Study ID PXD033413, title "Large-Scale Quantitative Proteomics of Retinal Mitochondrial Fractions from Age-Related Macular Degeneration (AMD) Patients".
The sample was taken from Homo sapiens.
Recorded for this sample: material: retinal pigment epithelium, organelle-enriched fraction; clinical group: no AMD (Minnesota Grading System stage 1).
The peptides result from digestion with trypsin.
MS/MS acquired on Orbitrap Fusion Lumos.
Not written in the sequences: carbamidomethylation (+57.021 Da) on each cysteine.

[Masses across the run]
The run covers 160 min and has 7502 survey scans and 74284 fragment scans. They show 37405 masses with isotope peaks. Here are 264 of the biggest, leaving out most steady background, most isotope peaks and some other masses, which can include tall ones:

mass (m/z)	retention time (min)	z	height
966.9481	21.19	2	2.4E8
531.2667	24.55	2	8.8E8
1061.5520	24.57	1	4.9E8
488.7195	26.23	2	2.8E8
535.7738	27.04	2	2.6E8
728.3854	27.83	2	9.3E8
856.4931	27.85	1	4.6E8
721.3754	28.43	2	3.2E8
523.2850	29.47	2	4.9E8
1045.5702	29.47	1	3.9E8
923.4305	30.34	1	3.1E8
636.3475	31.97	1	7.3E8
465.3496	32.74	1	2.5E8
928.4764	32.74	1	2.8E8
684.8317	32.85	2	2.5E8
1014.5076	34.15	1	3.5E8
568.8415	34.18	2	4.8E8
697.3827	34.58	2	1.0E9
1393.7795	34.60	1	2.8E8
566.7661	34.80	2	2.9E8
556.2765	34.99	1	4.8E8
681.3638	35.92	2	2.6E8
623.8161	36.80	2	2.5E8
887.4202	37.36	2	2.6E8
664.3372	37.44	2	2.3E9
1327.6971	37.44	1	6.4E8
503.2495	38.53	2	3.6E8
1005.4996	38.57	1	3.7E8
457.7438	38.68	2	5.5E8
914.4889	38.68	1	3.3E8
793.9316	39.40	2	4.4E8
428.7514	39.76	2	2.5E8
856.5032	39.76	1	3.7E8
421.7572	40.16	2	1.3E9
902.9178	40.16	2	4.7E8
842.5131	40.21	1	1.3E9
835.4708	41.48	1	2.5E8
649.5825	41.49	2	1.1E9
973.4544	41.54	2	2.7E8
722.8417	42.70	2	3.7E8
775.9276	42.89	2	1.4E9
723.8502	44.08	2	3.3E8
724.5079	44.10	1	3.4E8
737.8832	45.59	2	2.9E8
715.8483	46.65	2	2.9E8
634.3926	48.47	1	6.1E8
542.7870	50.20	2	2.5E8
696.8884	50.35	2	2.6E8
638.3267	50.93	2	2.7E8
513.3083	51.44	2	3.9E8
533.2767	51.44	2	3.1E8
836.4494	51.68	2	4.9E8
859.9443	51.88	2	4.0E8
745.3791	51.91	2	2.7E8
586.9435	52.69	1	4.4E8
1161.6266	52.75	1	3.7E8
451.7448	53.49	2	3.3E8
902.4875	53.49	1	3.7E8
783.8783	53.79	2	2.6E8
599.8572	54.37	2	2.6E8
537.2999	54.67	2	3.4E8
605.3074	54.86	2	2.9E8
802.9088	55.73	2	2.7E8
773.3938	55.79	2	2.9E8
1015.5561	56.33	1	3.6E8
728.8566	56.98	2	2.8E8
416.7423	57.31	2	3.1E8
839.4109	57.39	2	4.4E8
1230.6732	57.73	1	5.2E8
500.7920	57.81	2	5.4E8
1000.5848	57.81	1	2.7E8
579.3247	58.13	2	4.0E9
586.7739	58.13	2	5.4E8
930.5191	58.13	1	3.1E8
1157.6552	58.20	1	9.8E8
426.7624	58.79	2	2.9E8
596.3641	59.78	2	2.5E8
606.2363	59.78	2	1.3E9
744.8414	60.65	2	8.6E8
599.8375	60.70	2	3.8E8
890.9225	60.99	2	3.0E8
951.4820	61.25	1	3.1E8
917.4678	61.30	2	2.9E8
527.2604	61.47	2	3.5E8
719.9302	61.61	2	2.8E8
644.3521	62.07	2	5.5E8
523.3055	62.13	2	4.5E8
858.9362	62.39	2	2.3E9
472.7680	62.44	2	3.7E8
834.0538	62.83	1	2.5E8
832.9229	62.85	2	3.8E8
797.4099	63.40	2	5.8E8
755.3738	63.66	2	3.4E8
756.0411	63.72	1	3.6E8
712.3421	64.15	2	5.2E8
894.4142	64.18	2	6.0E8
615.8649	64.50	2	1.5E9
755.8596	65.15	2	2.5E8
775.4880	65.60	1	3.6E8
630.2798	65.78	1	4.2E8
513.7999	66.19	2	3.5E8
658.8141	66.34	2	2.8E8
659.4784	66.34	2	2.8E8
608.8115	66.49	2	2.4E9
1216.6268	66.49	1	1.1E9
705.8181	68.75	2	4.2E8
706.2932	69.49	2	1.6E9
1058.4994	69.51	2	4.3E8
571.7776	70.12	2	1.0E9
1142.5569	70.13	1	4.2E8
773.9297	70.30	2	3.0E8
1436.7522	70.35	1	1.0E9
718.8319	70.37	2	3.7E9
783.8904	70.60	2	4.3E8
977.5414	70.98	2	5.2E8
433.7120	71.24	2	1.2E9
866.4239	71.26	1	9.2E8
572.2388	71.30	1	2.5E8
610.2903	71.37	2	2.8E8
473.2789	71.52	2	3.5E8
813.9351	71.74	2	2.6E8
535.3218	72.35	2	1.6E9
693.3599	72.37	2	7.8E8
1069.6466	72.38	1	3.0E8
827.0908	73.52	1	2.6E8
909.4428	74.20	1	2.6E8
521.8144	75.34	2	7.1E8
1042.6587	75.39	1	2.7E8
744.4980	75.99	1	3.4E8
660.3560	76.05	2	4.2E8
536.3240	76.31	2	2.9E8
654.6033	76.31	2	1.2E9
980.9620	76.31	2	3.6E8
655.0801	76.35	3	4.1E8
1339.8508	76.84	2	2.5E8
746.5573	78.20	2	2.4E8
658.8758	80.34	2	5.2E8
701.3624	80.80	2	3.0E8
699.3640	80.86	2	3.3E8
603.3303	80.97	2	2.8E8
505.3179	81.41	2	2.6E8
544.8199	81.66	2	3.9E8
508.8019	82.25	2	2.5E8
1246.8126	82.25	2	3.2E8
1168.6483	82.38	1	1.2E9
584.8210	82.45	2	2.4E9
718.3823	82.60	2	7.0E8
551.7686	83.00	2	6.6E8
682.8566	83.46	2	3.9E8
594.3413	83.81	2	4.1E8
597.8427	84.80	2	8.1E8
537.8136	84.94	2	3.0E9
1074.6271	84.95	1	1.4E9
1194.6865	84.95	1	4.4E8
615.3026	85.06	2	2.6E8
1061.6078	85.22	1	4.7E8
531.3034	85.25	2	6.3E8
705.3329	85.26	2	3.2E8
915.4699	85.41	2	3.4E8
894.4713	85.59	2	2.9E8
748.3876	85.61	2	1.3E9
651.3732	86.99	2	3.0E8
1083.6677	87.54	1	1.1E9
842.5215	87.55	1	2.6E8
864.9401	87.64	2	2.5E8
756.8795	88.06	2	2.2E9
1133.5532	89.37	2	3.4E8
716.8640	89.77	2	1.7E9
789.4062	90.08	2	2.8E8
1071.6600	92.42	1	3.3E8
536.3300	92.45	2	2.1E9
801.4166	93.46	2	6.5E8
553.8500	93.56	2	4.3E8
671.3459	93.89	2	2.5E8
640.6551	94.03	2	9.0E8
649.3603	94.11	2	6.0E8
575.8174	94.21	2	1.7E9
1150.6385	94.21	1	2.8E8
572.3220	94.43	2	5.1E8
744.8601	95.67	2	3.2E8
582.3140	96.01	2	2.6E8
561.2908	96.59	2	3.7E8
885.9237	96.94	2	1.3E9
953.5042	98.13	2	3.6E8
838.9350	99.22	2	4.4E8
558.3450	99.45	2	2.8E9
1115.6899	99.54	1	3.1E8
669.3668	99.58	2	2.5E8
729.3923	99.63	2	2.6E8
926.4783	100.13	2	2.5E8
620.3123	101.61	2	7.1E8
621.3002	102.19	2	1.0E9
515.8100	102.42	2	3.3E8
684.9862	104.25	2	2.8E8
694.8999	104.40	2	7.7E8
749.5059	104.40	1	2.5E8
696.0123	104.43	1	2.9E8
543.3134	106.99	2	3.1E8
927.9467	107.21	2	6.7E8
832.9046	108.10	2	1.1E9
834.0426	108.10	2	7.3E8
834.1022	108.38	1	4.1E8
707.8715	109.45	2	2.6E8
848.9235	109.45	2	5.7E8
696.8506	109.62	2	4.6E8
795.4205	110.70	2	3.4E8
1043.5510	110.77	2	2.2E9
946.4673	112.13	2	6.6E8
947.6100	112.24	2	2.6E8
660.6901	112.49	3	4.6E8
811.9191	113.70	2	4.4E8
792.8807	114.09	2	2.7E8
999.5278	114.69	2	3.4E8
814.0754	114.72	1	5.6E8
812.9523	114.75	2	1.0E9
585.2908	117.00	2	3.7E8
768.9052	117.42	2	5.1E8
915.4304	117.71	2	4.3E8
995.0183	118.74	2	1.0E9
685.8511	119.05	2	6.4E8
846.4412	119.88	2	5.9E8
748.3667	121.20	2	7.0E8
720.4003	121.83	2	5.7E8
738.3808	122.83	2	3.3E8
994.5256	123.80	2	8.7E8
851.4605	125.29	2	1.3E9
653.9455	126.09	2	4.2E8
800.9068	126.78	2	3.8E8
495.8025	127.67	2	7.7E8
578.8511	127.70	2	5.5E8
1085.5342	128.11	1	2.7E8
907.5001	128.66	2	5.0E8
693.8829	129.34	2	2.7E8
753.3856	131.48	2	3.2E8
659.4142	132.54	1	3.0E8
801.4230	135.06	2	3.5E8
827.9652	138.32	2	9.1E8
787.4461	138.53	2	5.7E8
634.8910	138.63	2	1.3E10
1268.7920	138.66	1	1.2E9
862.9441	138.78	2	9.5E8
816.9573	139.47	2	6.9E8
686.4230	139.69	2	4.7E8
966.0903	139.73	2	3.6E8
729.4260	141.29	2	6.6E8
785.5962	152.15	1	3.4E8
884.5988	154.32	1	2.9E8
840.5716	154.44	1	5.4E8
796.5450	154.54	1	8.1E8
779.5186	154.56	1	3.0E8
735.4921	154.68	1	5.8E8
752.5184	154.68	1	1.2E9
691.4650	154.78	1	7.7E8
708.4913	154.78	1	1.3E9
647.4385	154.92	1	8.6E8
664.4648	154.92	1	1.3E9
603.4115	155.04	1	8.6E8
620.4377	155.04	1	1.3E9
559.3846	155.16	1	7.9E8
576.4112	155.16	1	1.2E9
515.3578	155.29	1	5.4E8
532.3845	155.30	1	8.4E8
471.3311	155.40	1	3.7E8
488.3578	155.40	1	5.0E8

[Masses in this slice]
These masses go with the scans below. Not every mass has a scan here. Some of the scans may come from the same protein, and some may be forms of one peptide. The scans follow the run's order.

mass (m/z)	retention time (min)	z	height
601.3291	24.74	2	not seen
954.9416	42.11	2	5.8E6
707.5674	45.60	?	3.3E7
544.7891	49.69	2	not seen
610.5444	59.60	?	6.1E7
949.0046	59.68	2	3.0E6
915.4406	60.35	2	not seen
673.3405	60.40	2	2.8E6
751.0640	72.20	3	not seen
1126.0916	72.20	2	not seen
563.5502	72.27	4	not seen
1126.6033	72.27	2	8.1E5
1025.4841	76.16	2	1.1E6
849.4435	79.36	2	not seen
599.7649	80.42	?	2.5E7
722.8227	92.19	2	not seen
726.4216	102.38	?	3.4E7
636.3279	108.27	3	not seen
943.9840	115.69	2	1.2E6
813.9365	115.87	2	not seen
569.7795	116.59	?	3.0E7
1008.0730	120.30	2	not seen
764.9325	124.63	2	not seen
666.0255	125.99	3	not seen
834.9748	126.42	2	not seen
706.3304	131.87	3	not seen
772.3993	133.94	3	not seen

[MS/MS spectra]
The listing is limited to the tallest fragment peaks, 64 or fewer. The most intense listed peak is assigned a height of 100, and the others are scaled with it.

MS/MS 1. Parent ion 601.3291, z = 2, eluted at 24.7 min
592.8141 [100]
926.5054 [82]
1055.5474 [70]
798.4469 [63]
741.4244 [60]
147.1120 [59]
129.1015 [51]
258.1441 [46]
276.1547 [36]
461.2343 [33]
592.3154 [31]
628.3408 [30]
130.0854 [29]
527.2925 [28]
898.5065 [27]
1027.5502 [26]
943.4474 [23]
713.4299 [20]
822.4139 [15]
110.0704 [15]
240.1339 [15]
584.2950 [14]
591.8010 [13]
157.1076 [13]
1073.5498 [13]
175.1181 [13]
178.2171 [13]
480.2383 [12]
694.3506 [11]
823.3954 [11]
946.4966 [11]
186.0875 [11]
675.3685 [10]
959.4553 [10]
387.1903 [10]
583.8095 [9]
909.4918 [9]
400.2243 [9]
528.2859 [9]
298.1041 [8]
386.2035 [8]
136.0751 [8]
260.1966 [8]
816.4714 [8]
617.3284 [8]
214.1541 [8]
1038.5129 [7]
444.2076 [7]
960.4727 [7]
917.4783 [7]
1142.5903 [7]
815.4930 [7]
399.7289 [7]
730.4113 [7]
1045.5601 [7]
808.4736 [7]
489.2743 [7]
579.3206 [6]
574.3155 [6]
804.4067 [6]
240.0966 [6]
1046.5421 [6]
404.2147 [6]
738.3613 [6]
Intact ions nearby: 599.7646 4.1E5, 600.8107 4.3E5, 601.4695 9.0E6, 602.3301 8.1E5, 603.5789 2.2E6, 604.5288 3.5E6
Peak assignments: 129.1015 y_1-H2O, 130.0854 y_1-NH3, 147.1120 y_1, 186.0875 int. GQ, 258.1441 y_2-H2O, 276.1547 y_2, 386.2035 y_3-H2O, 387.1903 y_3-NH3, 399.7289 b_7(2+), 404.2147 y_3, 444.2076 y_4-NH3, 461.2343 y_4, 527.2925 b_4, 528.2859 b_9(2+), 574.3155 y_5, 592.3154 precursor-H2O(2+), 592.8141 precursor-NH3(2+), 628.3408 b_5, 675.3685 y_6, 713.4299 a_6, 741.4244 b_6, 798.4469 b_7, 804.4067 y_7, 898.5065 a_8, 909.4918 b_8-NH3, 917.4783 y_8, 926.5054 b_8, 1027.5502 y_9-H2O, 1038.5129 b_9-NH3, 1045.5601 y_9, 1055.5474 b_9
Candidate sequences: {"RQLETLGQEK": "99%"}
From: Keratin, type II cytoskeletal 8 (KRT8, P05787) (or a close relative)

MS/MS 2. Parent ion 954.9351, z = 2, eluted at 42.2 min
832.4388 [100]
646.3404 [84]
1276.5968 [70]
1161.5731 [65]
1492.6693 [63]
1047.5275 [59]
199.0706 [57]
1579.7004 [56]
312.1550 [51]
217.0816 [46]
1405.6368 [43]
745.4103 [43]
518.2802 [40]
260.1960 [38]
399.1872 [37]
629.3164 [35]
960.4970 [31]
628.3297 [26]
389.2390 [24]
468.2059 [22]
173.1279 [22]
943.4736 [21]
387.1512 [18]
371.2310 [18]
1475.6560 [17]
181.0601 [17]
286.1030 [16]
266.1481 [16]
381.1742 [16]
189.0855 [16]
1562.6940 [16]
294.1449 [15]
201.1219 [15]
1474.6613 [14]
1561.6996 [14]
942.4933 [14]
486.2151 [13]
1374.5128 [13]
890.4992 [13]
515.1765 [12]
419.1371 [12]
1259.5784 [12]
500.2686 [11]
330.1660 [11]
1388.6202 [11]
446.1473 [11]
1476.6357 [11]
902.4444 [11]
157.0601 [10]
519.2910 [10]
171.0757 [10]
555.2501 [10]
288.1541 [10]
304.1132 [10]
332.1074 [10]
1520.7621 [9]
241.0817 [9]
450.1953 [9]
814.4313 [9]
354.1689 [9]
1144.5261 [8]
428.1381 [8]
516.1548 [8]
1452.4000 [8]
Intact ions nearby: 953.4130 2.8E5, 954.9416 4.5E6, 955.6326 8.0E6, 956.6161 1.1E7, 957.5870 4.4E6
Peak assignments: 173.1279 int. SL-CO, 189.0855 a_2, 199.0706 b_2-H2O, 201.1219 int. SL, 217.0816 b_2, 260.1960 y_2, 286.1030 int. SSE-H2O, 288.1541 int. SLS, 304.1132 int. SSE, 312.1550 b_3-H2O, 330.1660 b_3, 332.1074 int. SED, 371.2310 y_3-H2O, 387.1512 int. QEE, 389.2390 y_3, 399.1872 b_4-H2O, 419.1371 int. SSED, 446.1473 int. SEDN, 486.2151 b_5-H2O, 500.2686 y_4-H2O, 518.2802 y_4, 628.3297 y_5-H2O, 629.3164 y_5-NH3, 646.3404 y_5, 745.4103 y_6, 814.4313 y_7-H2O, 832.4388 y_7, 942.4933 y_8-H2O, 943.4736 y_8-NH3, 960.4970 y_8, 1047.5275 y_9, 1161.5731 y_10, 1259.5784 y_11-NH3, 1276.5968 y_11, 1388.6202 y_12-NH3, 1405.6368 y_12, 1474.6613 y_13-H2O, 1475.6560 y_13-NH3, 1492.6693 y_13, 1561.6996 y_14-H2O, 1562.6940 y_14-H2O M+1, 1579.7004 y_14
Candidate sequences: {"ESLSSEDNSQSVQEELK": "99%"}
From: Rab effector MyRIP (MYRIP, Q8NFW9)

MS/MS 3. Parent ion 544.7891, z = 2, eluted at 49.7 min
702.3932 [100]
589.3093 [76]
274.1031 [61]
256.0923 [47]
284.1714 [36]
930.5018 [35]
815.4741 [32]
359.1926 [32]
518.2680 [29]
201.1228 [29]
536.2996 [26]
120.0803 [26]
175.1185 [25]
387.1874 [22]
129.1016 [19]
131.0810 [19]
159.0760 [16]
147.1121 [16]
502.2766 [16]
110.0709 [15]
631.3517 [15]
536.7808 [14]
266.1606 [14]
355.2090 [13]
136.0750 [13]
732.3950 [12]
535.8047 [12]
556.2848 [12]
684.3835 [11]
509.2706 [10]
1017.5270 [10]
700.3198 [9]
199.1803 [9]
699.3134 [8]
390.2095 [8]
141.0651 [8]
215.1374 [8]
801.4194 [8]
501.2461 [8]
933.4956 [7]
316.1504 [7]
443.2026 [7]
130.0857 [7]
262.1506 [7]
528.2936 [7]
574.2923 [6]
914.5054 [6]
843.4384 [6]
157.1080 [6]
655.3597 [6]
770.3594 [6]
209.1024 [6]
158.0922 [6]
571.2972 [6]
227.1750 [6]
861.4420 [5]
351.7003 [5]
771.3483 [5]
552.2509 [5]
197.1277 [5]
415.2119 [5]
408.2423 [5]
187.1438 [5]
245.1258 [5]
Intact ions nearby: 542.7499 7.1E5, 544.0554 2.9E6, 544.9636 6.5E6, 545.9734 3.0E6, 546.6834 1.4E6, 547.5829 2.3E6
Peak assignments: 110.0709 immonium H, 120.0803 immonium F, 129.1016 y_1-H2O, 130.0857 y_1-NH3, 131.0810 a_2, 141.0651 b_2-H2O, 147.1121 y_1, 159.0760 b_2, 199.1803 int. IL-CO, 201.1228 int. LS, 209.1024 int. AH, 227.1750 int. IL, 256.0923 b_3-H2O, 266.1606 y_2-H2O, 274.1031 b_3, 284.1714 y_2, 316.1504 int. SDI, 351.7003 y_6(2+), 355.2090 y_3, 359.1926 a_4, 387.1874 b_4, 408.2423 y_7(2+), 443.2026 int. SFAH, 502.2766 y_4, 509.2706 y_9(2+), 571.2972 y_5-H2O, 589.3093 y_5, 684.3835 y_6-H2O, 702.3932 y_6, 815.4741 y_7, 930.5018 y_8, 1017.5270 y_9
Candidate sequences: {"ASDILSFAHK": "99%"}
From: Transient receptor potential cation channel subfamily M member 1 (TRPM1, Q7Z4N2)
Likely interfering peptide: KYEMFAQTLQQSR, 3+, precursor 543.94. Ions: 175.1185 y_1, 262.1506 y_2, 390.2095 y_3, 518.2680 y_4, 552.2509 b_4, 631.3517 y_5, 699.3134 b_5, 732.3950 y_6

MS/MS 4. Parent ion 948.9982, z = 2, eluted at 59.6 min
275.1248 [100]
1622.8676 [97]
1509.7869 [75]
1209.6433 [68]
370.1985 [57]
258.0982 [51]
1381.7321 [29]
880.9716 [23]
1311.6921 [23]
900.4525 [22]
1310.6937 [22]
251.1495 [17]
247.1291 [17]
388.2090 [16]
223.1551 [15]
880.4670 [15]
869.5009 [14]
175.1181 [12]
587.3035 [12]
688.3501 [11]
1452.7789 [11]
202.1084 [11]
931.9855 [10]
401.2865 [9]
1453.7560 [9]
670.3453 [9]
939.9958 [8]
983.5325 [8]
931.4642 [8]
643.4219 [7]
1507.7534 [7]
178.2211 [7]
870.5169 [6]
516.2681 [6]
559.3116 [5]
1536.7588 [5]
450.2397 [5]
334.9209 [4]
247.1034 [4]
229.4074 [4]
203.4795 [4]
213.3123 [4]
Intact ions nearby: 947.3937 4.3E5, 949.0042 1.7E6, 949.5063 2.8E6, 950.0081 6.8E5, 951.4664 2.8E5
Peak assignments: 175.1181 y_1, 223.1551 int. HL-CO, 247.1291 a_2, 251.1495 int. HL, 275.1248 b_2, 370.1985 b_3-H2O, 388.2090 b_3, 401.2865 y_3, 516.2681 b_5, 559.3116 a_6, 587.3035 b_6, 670.3453 b_7-H2O, 688.3501 b_7, 869.5009 y_7, 880.4670 y_16(2+), 880.9716 y_16(2+) M+1, 939.9958 precursor-H2O(2+), 1209.6433 y_10, 1310.6937 y_11, 1311.6921 y_11 M+1, 1381.7321 y_12, 1452.7789 y_13, 1509.7869 y_14, 1622.8676 y_15
Candidate sequences: {"HHLGAATPENPEIELLR": "99%"}
From: c-Myc-binding protein (MYCBP, Q99417)

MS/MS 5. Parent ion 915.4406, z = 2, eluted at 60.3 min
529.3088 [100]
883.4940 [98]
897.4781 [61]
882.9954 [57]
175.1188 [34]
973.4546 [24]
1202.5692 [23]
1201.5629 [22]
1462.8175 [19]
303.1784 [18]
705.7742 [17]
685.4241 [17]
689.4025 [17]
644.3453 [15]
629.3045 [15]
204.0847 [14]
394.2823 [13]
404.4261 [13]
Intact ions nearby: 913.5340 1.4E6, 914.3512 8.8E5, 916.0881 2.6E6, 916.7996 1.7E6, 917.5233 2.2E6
Peak assignments: 175.1188 y_1, 529.3088 y_5, 629.3045 b_5, 644.3453 y_6, 973.4546 y_9, 1201.5629 y_11, 1202.5692 y_11 M+1
Candidate sequences: {"KEEEIDIDVDDPAVSR": "90%"}
From: Transient receptor potential cation channel subfamily M member 1 (TRPM1, Q7Z4N2)

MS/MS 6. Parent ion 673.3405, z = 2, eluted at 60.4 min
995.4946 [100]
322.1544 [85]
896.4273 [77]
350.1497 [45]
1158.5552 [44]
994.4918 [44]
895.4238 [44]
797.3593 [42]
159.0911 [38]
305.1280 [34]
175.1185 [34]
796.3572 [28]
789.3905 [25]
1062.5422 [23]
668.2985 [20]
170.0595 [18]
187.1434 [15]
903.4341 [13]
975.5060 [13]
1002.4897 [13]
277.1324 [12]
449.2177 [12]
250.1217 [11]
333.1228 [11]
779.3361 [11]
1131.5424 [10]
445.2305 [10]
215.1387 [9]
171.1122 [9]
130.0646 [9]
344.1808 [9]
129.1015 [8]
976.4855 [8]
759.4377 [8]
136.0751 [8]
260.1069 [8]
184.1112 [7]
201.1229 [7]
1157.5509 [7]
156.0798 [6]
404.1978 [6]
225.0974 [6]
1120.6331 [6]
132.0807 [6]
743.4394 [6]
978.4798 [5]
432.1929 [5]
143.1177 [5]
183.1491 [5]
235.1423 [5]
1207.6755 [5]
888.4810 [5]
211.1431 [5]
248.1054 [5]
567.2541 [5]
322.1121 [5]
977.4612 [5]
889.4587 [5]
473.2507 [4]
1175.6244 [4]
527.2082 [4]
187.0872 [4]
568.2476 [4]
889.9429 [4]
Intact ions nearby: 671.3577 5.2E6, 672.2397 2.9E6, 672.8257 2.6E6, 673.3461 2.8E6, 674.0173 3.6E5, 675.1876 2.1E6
Peak assignments: 175.1185 y_1, 187.1434 a_2, 215.1387 b_2, 344.1808 b_3, 789.3905 y_7, 903.4341 y_8, 1131.5424 y_10
Candidate sequences: {"TLEVNPMTGEVR": "90%"}
From: Protocadherin beta-16 (PCDHB16, Q9NRJ7)

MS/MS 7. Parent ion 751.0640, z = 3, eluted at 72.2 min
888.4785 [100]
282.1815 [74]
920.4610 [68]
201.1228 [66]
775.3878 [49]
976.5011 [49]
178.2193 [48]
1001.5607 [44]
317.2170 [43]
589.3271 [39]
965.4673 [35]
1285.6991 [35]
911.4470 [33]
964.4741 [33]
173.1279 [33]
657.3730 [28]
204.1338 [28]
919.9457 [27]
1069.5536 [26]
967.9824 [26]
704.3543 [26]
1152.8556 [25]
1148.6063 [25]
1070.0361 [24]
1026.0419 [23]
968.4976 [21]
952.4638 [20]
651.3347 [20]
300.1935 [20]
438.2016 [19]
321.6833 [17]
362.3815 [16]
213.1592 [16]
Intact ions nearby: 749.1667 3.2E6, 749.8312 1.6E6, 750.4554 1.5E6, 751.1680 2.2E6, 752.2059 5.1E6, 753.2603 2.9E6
Peak assignments: 173.1279 a_2, 201.1228 b_2, 204.1338 y_2, 213.1592 int. VL, 282.1815 b_3-H2O, 300.1935 b_3, 317.2170 y_3, 589.3271 y_6, 651.3347 y_18(3+), 704.3543 y_7, 775.3878 y_8, 888.4785 y_9, 911.4470 y_17-NH3(2+), 919.9457 y_17(2+), 967.9824 b_18(2+), 976.5011 y_18(2+), 1001.5607 y_10, 1026.0419 y_19(2+), 1069.5536 y_20(2+), 1285.6991 y_12
Candidate sequences: {"LSVLNNSHTHFILADNGTLGK": "99%"}
From: Transient receptor potential cation channel subfamily M member 1 (TRPM1, Q7Z4N2)

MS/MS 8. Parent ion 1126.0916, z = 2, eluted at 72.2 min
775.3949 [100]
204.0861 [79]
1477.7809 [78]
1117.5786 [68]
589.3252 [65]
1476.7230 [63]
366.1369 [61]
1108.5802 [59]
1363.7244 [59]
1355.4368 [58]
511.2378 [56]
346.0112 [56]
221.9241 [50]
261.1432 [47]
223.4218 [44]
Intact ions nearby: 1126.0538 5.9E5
Peak assignments: 589.3252 y_6, 775.3949 y_8, 1117.5786 precursor-NH3(2+), 1363.7244 b_12
Candidate sequences: {"LSVLNNSHTHFILADNGTLGK": "60%", "another sequence or form": "40%"}
From: Transient receptor potential cation channel subfamily M member 1 (TRPM1, Q7Z4N2), if the peptide is right

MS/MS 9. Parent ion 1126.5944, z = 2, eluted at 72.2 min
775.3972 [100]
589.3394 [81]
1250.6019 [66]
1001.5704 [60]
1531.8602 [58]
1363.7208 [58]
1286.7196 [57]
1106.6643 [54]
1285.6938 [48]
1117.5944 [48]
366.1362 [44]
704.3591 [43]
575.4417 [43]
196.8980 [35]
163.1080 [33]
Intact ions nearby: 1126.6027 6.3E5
Peak assignments: 589.3394 y_6, 704.3591 y_7, 775.3972 y_8, 1001.5704 y_10, 1117.5944 precursor-NH3(2+), 1285.6938 y_12, 1363.7208 b_12
Candidate sequences: {"LSVLNNSHTHFILADNGTLGK via the M+1 peak": "90%"}
From: Transient receptor potential cation channel subfamily M member 1 (TRPM1, Q7Z4N2)

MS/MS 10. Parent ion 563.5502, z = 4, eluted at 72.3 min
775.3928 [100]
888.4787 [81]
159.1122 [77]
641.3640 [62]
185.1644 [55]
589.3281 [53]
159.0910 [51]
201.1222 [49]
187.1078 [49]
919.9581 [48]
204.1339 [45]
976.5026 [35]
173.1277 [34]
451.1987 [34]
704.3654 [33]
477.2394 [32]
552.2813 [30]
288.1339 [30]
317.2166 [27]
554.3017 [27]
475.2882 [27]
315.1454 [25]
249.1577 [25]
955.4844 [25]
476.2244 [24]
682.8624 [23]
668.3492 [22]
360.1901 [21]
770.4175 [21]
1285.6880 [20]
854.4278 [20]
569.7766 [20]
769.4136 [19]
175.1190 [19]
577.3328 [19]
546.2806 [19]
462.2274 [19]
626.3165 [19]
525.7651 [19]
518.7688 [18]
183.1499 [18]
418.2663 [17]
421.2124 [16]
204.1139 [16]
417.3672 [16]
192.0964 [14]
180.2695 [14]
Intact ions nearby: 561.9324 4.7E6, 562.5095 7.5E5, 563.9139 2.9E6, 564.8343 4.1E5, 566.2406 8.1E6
The same neutral mass as scan 7, in a different charge state and at about the same time. Recurring here: scan 7's y_3, y_6, y_7, y_8, y_9, y_12, y_17(2+) and y_18(2+).
Peak assignments: 159.1122 y_3(2+), 173.1277 a_2, 187.1078 y_2-NH3, 201.1222 b_2, 204.1339 y_2, 317.2166 y_3, 418.2663 y_4, 475.2882 y_5, 552.2813 b_10(2+), 589.3281 y_6, 641.3640 b_6, 704.3654 y_7, 775.3928 y_8, 854.4278 y_16-NH3(2+), 888.4787 y_9, 919.9581 y_17(2+), 976.5026 y_18(2+), 1285.6880 y_12
Candidate sequences: {"LSVLNNSHTHFILADNGTLGK": "99%"}
From: Transient receptor potential cation channel subfamily M member 1 (TRPM1, Q7Z4N2)

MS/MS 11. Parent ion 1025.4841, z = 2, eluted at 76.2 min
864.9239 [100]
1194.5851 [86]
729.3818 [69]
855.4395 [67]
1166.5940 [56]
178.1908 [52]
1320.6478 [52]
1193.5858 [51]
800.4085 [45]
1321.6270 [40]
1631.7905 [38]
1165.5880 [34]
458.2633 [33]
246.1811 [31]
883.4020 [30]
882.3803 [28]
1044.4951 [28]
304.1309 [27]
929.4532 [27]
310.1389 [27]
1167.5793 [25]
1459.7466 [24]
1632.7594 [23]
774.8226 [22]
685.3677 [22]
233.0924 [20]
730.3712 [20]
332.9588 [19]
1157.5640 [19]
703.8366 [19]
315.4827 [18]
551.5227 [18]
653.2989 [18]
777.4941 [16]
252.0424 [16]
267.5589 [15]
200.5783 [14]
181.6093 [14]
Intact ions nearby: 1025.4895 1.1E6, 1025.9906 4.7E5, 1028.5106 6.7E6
Peak assignments: 233.0924 b_2-H2O, 246.1811 y_2, 304.1309 b_3-H2O, 310.1389 int. PPD, 458.2633 y_4, 729.3818 y_7, 800.4085 y_8, 864.9239 y_16(2+), 929.4532 y_9, 1044.4951 y_10, 1157.5640 y_11, 1320.6478 y_12, 1631.7905 y_15
Candidate sequences: {"YSAPPDVYLDEAPSSPDVK": "99%"}
From: Serine/threonine-protein kinase WNK2 (WNK2, Q9Y3S1)

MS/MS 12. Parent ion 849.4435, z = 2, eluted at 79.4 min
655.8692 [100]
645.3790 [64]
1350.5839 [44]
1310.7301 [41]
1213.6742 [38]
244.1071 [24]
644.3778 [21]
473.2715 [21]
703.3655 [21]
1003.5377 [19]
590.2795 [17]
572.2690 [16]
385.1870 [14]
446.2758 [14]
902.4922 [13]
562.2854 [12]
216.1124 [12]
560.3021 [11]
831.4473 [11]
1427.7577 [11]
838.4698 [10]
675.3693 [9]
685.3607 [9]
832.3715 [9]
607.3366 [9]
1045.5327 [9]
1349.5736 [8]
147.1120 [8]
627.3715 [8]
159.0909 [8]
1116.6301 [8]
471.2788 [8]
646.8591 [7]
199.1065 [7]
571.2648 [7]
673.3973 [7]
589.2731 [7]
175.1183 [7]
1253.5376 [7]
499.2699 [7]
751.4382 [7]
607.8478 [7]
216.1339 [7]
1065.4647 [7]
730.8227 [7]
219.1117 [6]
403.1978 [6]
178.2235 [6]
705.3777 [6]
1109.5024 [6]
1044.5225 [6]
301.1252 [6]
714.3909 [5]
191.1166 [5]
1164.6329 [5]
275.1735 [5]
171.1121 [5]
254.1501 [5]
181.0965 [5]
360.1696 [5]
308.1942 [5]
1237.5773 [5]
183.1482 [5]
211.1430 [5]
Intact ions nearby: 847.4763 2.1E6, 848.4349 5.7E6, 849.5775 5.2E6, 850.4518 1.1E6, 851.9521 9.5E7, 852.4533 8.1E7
Peak assignments: 147.1120 y_1, 159.0909 immonium W, 171.1121 int. PT-CO, 181.0965 int. PT-H2O, 183.1482 int. PL-CO, 199.1065 int. PT, 211.1430 int. PL, 216.1124 a_2, 244.1071 b_2, 275.1735 y_3, 301.1252 b_3, 308.1942 int. PPL, 473.2715 y_5, 560.3021 y_6, 607.3366 y_12(2+), 646.8591 y_13-H2O(2+), 655.8692 y_13(2+), 902.4922 y_9, 1003.5377 y_10, 1116.6301 y_11, 1213.6742 y_12, 1310.7301 y_13
Candidate sequences: {"GWGSPPLTTQLSPTGAK": "99%"}
From: Isoform 2 of FXYD domain-containing ion transport regulator 3 (FXYD3, Q14802-2)

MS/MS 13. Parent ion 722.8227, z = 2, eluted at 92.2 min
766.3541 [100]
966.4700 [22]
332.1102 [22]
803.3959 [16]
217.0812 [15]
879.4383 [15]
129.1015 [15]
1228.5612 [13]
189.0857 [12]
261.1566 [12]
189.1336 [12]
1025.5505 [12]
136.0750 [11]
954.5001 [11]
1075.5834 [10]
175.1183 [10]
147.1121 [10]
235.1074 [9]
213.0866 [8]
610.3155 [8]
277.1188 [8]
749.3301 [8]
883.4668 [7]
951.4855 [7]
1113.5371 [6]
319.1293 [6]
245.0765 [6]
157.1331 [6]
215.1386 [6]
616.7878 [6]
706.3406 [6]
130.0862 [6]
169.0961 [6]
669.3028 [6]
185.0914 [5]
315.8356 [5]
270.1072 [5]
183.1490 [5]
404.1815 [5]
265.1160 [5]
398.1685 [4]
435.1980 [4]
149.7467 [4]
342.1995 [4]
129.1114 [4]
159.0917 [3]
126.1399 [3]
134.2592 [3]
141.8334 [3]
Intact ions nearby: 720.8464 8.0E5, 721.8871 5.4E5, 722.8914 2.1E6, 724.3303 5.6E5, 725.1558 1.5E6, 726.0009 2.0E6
Peak assignments: 136.0750 immonium Y, 169.0961 int. PA, 175.1183 y_1, 189.0857 a_2, 217.0812 b_2, 235.1074 int. FS, 245.0765 int. ED, 332.1102 b_3, 435.1980 y_3, 669.3028 y_5, 749.3301 y_6-NH3, 766.3541 y_6, 879.4383 y_7, 966.4700 y_8, 1113.5371 y_9, 1228.5612 y_10
Candidate sequences: {"SEDFSLPAYMD(me)R": "65%", "SEDFSLPAYMDR(me)": "25%"}
Too few site-determining ions to place the modification firmly.
From: Cytochrome c oxidase subunit 4 isoform 1, mitochondrial (COX4I1, P13073)

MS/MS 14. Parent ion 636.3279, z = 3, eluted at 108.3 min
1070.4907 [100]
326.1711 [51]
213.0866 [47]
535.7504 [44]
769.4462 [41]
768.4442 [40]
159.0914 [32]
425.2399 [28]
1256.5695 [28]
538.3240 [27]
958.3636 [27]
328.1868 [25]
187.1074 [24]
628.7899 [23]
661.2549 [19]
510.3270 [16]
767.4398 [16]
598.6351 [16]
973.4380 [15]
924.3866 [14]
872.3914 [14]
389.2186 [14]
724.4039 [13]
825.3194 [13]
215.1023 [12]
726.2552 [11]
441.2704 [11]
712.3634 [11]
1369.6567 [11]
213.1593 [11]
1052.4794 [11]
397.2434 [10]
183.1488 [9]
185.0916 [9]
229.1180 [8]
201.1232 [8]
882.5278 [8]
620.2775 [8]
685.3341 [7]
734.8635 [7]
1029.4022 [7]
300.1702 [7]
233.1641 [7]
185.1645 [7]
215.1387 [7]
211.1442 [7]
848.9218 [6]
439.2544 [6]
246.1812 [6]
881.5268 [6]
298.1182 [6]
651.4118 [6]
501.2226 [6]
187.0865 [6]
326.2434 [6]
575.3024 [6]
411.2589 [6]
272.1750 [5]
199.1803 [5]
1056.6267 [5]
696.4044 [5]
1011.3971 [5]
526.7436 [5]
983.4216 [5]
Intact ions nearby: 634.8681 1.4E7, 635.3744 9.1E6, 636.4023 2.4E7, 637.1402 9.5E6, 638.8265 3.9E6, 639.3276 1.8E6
Peak assignments: 159.0914 immonium W, 183.1488 a_2, 185.0916 int. PD-CO, 185.1645 int. IV-CO, 187.1074 int. DV-CO, 201.1232 int. DI-CO, 211.1442 b_2, 213.0866 int. PD, 213.1593 int. IV, 215.1023 int. DV, 229.1180 int. DI, 246.1812 y_2, 272.1750 int. LW-CO, 300.1702 int. LW, 326.1711 b_3, 326.2434 int. IVL, 328.1868 int. DIV, 411.2589 a_4, 425.2399 int. PDIV, 439.2544 b_4, 441.2704 int. DIVL, 510.3270 a_5, 526.7436 y_9-H2O(2+), 535.7504 y_9(2+), 538.3240 b_5, 575.3024 y_5, 598.6351 y_15(3+), 620.2775 y_10-NH3(2+), 628.7899 y_10(2+), 651.4118 b_6, 685.3341 y_11(2+), 712.3634 y_6, 724.4039 int. PDIVLW, 726.2552 int. PTCHDD, 734.8635 y_12(2+), 848.9218 y_14(2+), 872.3914 y_7, 973.4380 y_8, 1052.4794 y_9-H2O, 1070.4907 y_9, 1256.5695 y_10, 1369.6567 y_11
Candidate sequences: {"IPDIVLWPTCHDDVVK": "99%"}
From: Alkyldihydroxyacetonephosphate synthase, peroxisomal (AGPS, O00116)

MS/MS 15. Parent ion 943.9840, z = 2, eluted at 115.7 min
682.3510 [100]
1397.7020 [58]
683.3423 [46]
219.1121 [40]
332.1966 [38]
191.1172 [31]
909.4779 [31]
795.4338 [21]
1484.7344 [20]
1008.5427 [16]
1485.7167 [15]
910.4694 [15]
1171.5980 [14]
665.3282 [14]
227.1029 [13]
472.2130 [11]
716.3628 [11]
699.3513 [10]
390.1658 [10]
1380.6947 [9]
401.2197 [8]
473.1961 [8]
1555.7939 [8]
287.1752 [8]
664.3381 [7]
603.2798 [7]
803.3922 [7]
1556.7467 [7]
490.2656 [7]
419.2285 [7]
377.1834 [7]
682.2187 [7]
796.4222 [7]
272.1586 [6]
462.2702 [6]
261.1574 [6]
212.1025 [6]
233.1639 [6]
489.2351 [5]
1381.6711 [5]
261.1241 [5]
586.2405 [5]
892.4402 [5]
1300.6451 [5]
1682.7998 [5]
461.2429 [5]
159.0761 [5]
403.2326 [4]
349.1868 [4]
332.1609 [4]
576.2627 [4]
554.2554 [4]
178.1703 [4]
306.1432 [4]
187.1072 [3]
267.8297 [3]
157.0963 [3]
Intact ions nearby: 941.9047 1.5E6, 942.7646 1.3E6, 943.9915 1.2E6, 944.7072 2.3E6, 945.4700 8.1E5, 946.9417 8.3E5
Peak assignments: 159.0761 int. AS, 187.1072 y_2-NH3, 191.1172 a_2, 219.1121 b_2, 227.1029 int. PE, 233.1639 int. FL-CO, 261.1574 int. FL, 272.1586 int. LAS, 332.1966 b_3, 377.1834 int. YVN, 390.1658 int. PEY, 403.2326 b_4, 419.2285 int. FLAS, 462.2702 a_5, 472.2130 y_5, 489.2351 int. PEYV, 490.2656 b_5, 603.2798 int. PEYVN, 665.3282 y_7-NH3, 682.3510 y_7, 699.3513 y_13(2+), 716.3628 b_7, 795.4338 y_8, 892.4402 y_9-NH3, 909.4779 y_9, 1008.5427 y_10, 1171.5980 y_11, 1300.6451 y_12, 1397.7020 y_13, 1484.7344 y_14
Candidate sequences: {"AFLASPEYVNLPIN(-nh3)GNGK": "35%", "AFLASPEYVNLPINGN(-nh3)GK": "35%", "another sequence or form": "30%"}
Too few site-determining ions to place the modification firmly.
From: Glutathione S-transferase P (GSTP1, P09211), if the peptide is right

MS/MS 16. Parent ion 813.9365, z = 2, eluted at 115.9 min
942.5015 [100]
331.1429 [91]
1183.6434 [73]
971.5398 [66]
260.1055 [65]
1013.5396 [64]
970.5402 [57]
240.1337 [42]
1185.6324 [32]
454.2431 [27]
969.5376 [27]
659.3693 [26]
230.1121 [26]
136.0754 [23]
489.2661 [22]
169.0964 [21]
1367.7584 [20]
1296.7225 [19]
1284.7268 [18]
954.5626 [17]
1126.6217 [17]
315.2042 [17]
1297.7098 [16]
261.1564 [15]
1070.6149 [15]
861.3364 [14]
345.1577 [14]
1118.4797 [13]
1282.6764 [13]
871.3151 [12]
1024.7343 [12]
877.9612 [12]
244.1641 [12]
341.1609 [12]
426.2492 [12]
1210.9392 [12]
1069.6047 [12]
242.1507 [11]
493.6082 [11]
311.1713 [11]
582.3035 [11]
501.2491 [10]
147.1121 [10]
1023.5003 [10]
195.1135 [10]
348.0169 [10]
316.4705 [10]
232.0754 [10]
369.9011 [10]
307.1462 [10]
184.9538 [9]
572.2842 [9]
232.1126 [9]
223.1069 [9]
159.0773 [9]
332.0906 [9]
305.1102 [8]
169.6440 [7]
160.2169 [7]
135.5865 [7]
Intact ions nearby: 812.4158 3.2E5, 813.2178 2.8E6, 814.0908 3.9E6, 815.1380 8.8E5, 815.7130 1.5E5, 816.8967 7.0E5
Peak assignments: 147.1121 y_1, 169.0964 int. AP, 232.0754 int. CA, 232.1126 a_2, 242.1507 int. AIG, 260.1055 b_2, 261.1564 y_2, 331.1429 b_3, 341.1609 int. PWG, 345.1577 int. CAI, 454.2431 int. PWGI, 489.2661 y_4, 501.2491 b_5, 659.3693 y_6, 942.5015 y_8, 1013.5396 y_9, 1126.6217 y_10, 1183.6434 y_11, 1296.7225 y_12, 1367.7584 y_13
Candidate sequences: {"VCAIGIAPWGIVENK": "99%"}
From: Transient receptor potential cation channel subfamily M member 1 (TRPM1, Q7Z4N2)

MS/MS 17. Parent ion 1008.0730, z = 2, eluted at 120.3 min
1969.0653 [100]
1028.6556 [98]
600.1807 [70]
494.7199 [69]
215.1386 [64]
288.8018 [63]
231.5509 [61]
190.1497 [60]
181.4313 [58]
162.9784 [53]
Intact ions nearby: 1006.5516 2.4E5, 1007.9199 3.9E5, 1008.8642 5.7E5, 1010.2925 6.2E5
Peak assignments: 215.1386 b_2, 1028.6556 y_9
Candidate sequences: {"TISSIQEDLPFLLKPSVK": "60%", "another sequence or form": "40%"}
From: Protocadherin beta-16 (PCDHB16, Q9NRJ7), if the peptide is right

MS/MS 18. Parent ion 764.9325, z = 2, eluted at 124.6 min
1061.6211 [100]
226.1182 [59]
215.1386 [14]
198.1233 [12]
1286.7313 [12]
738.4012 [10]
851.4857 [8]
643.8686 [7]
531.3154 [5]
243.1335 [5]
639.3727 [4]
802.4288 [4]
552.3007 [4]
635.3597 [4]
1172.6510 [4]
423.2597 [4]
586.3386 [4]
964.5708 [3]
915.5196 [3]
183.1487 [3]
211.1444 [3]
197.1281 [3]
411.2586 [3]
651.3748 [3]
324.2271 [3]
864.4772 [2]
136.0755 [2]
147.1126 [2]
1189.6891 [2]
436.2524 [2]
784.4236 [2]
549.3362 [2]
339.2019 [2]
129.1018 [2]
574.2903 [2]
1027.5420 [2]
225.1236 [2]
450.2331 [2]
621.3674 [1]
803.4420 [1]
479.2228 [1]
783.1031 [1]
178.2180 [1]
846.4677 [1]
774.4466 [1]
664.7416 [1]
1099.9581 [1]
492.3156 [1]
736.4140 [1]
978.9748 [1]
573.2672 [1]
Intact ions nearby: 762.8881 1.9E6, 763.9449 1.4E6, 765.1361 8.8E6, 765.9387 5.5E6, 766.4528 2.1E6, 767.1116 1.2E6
Peak assignments: 129.1018 y_1-H2O, 136.0755 immonium Y, 147.1126 y_1, 183.1487 int. LP-CO, 198.1233 int. PQ-CO, 211.1444 int. LP, 215.1386 a_2, 225.1236 b_2-H2O, 226.1182 int. PQ, 243.1335 b_2, 324.2271 int. PLL, 339.2019 int. LPQ, 411.2586 int. PLLS, 423.2597 y_3, 436.2524 int. LPQP, 450.2331 b_4-H2O, 531.3154 y_9(2+), 549.3362 int. PQPLL, 552.3007 y_4, 586.3386 y_10-H2O(2+), 635.3597 y_11-NH3(2+), 639.3727 int. PLLSVE, 643.8686 y_11(2+), 651.3748 y_5, 738.4012 y_6, 851.4857 y_7, 964.5708 y_8, 1061.6211 y_9, 1172.6510 y_10-NH3, 1189.6891 y_10, 1286.7313 y_11
Candidate sequences: {"ELPQPLLSVEYLK": "99%"}
From: Rho GTPase-activating protein 18 (ARHGAP18, Q8N392)

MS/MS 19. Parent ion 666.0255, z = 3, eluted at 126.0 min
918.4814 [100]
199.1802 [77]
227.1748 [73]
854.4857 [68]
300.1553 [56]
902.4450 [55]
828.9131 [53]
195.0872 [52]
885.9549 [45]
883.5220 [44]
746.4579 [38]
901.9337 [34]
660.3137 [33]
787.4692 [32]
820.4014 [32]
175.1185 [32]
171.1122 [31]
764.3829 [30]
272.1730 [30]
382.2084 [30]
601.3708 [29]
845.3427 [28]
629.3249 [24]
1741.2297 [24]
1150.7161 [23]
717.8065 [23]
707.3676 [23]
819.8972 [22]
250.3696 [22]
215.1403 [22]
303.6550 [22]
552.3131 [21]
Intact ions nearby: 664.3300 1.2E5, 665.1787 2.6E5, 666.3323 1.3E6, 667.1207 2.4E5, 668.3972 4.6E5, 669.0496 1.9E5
Peak assignments: 175.1185 y_1, 199.1802 a_2, 227.1748 b_2, 272.1730 y_2, 629.3249 y_10(2+), 707.3676 y_12(2+), 746.4579 y_6, 764.3829 y_13(2+), 819.8972 y_14-H2O(2+), 820.4014 y_14-NH3(2+), 828.9131 y_14(2+), 883.5220 y_7
Candidate sequences: {"LLIENGVN(deam)MQHFLTIPR": "80%", "LLIENGVNMQ(deam)HFLTIPR": "10%"}
Too few site-determining ions to place the modification firmly.
From: Transient receptor potential cation channel subfamily M member 1 (TRPM1, Q7Z4N2)

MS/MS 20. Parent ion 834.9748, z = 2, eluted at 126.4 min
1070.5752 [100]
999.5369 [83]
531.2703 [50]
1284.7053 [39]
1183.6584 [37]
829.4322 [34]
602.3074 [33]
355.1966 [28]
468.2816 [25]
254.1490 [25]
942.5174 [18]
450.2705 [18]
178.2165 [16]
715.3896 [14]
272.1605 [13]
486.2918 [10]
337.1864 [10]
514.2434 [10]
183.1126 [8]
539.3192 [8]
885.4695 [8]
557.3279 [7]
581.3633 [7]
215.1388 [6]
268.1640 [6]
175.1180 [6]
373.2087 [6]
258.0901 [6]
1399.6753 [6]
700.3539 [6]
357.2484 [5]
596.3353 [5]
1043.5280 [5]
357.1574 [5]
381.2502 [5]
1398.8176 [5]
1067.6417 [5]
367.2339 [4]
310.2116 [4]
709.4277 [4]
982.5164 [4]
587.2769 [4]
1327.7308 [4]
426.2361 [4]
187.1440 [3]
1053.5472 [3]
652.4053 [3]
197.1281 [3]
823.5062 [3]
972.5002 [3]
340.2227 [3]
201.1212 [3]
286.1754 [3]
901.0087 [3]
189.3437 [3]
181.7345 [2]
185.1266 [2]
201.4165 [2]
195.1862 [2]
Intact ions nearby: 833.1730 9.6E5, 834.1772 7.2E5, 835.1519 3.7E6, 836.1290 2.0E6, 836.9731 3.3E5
Peak assignments: 175.1180 y_1, 183.1126 b_2-H2O, 185.1266 int. AL, 187.1440 int. LT-CO, 197.1281 int. LT-H2O, 201.1212 b_2, 215.1388 int. LT, 254.1490 b_3-H2O, 258.0901 int. PC, 268.1640 int. ALT-H2O, 272.1605 b_3, 286.1754 int. ALT, 357.1574 int. PCV, 367.2339 b_4-H2O, 373.2087 int. SALT, 468.2816 b_5-H2O, 486.2918 b_5, 514.2434 y_4-NH3, 531.2703 y_4, 581.3633 b_6-H2O, 602.3074 y_5, 652.4053 b_7-H2O, 709.4277 b_8-H2O, 715.3896 y_6, 829.4322 y_7, 942.5174 y_8, 982.5164 y_9-NH3, 999.5369 y_9, 1053.5472 y_10-NH3, 1067.6417 b_11, 1070.5752 y_10, 1183.6584 y_11, 1284.7053 y_12
Candidate sequences: {"ISALTIAGLNIAPCVR": "99%"}
From: Rab effector MyRIP (MYRIP, Q8NFW9)

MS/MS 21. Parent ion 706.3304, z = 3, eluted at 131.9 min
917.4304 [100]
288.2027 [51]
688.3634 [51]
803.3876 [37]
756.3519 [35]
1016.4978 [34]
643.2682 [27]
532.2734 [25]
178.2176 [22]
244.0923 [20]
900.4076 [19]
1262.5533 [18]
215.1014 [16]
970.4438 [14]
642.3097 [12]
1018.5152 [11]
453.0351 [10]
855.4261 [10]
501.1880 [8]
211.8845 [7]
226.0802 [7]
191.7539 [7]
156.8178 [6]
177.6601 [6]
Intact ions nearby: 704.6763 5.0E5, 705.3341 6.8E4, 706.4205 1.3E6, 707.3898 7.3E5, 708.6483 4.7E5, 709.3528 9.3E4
Peak assignments: 215.1014 int. VD, 226.0802 b_2-H2O, 244.0923 b_2, 288.2027 y_2, 501.1880 b_4, 532.2734 y_4, 643.2682 b_6, 688.3634 y_6, 756.3519 b_7, 803.3876 y_7, 855.4261 b_8, 900.4076 y_8-NH3, 917.4304 y_8, 970.4438 b_9, 1016.4978 y_9, 1262.5533 y_11
Candidate sequences: {"DQQEAALVDMVNDGVEDLR": "99%"}
From: Glutathione S-transferase P (GSTP1, P09211)

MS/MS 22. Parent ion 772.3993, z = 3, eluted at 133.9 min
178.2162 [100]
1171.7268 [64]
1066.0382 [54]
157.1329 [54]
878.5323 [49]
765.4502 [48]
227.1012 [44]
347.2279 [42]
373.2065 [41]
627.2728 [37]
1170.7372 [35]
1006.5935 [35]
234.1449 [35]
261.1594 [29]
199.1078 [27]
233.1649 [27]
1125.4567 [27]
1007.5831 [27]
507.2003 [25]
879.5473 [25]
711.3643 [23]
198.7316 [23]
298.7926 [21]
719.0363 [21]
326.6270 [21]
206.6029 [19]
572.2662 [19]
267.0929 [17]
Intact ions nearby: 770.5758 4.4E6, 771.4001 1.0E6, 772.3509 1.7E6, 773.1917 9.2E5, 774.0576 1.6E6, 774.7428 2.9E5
Peak assignments: 157.1329 a_2, 234.1449 y_2, 347.2279 y_3, 765.4502 y_7, 878.5323 y_8, 1006.5935 y_9, 1066.0382 y_19(2+)
Candidate sequences: {"ALPEGACHLSCLQIASFLLSK": "90%"}
From: Inositol 1,4,5-trisphosphate receptor-interacting protein (ITPRIP, Q8IWB1)

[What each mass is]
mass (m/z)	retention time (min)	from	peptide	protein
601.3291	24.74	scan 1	RQLETLGQEK	KRT8 (or a close relative)
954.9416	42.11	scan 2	ESLSSEDNSQSVQEELK	MYRIP
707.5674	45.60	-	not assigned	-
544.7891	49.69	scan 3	ASDILSFAHK	TRPM1
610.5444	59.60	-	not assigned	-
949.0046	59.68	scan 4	HHLGAATPENPEIELLR	MYCBP
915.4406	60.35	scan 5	KEEEIDIDVDDPAVSR	TRPM1
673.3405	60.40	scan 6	TLEVNPMTGEVR	PCDHB16
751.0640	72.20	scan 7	LSVLNNSHTHFILADNGTLGK	TRPM1
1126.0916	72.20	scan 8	LSVLNNSHTHFILADNGTLGK (uncertain)	TRPM1, if the peptide is right
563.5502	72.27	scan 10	LSVLNNSHTHFILADNGTLGK	TRPM1
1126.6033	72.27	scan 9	LSVLNNSHTHFILADNGTLGK via the M+1 peak	TRPM1
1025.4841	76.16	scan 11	YSAPPDVYLDEAPSSPDVK	WNK2
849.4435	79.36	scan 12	GWGSPPLTTQLSPTGAK	FXYD3
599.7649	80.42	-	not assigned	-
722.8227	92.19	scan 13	SEDFSLPAYMD(me)R (site uncertain)	COX4I1
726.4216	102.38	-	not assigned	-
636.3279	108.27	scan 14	IPDIVLWPTCHDDVVK	AGPS
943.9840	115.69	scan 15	AFLASPEYVNLPIN(-nh3)GNGK (only a guess)	GSTP1, if the peptide is right
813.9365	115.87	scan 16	VCAIGIAPWGIVENK	TRPM1
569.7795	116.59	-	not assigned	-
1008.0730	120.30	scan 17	TISSIQEDLPFLLKPSVK (uncertain)	PCDHB16, if the peptide is right
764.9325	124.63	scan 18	ELPQPLLSVEYLK	ARHGAP18
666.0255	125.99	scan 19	LLIENGVN(deam)MQHFLTIPR (site uncertain)	TRPM1
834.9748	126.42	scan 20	ISALTIAGLNIAPCVR	MYRIP
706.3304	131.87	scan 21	DQQEAALVDMVNDGVEDLR	GSTP1
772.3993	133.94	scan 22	ALPEGACHLSCLQIASFLLSK	ITPRIP

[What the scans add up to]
- Scans 2 and 20: 2 peptides of Rab effector MyRIP (MYRIP, Q8NFW9). These scans cover residues 618-634 and 762-777 of its 859 residues.
- Scans 3, 5, 7, 9, 10, 16 and 19: 5 peptides of Transient receptor potential cation channel subfamily M member 1 (TRPM1, Q7Z4N2). These scans cover residues 163-177, 199-219, 285-294, 479-495 and 592-607 of its 1603 residues. Scan 8 may belong here too.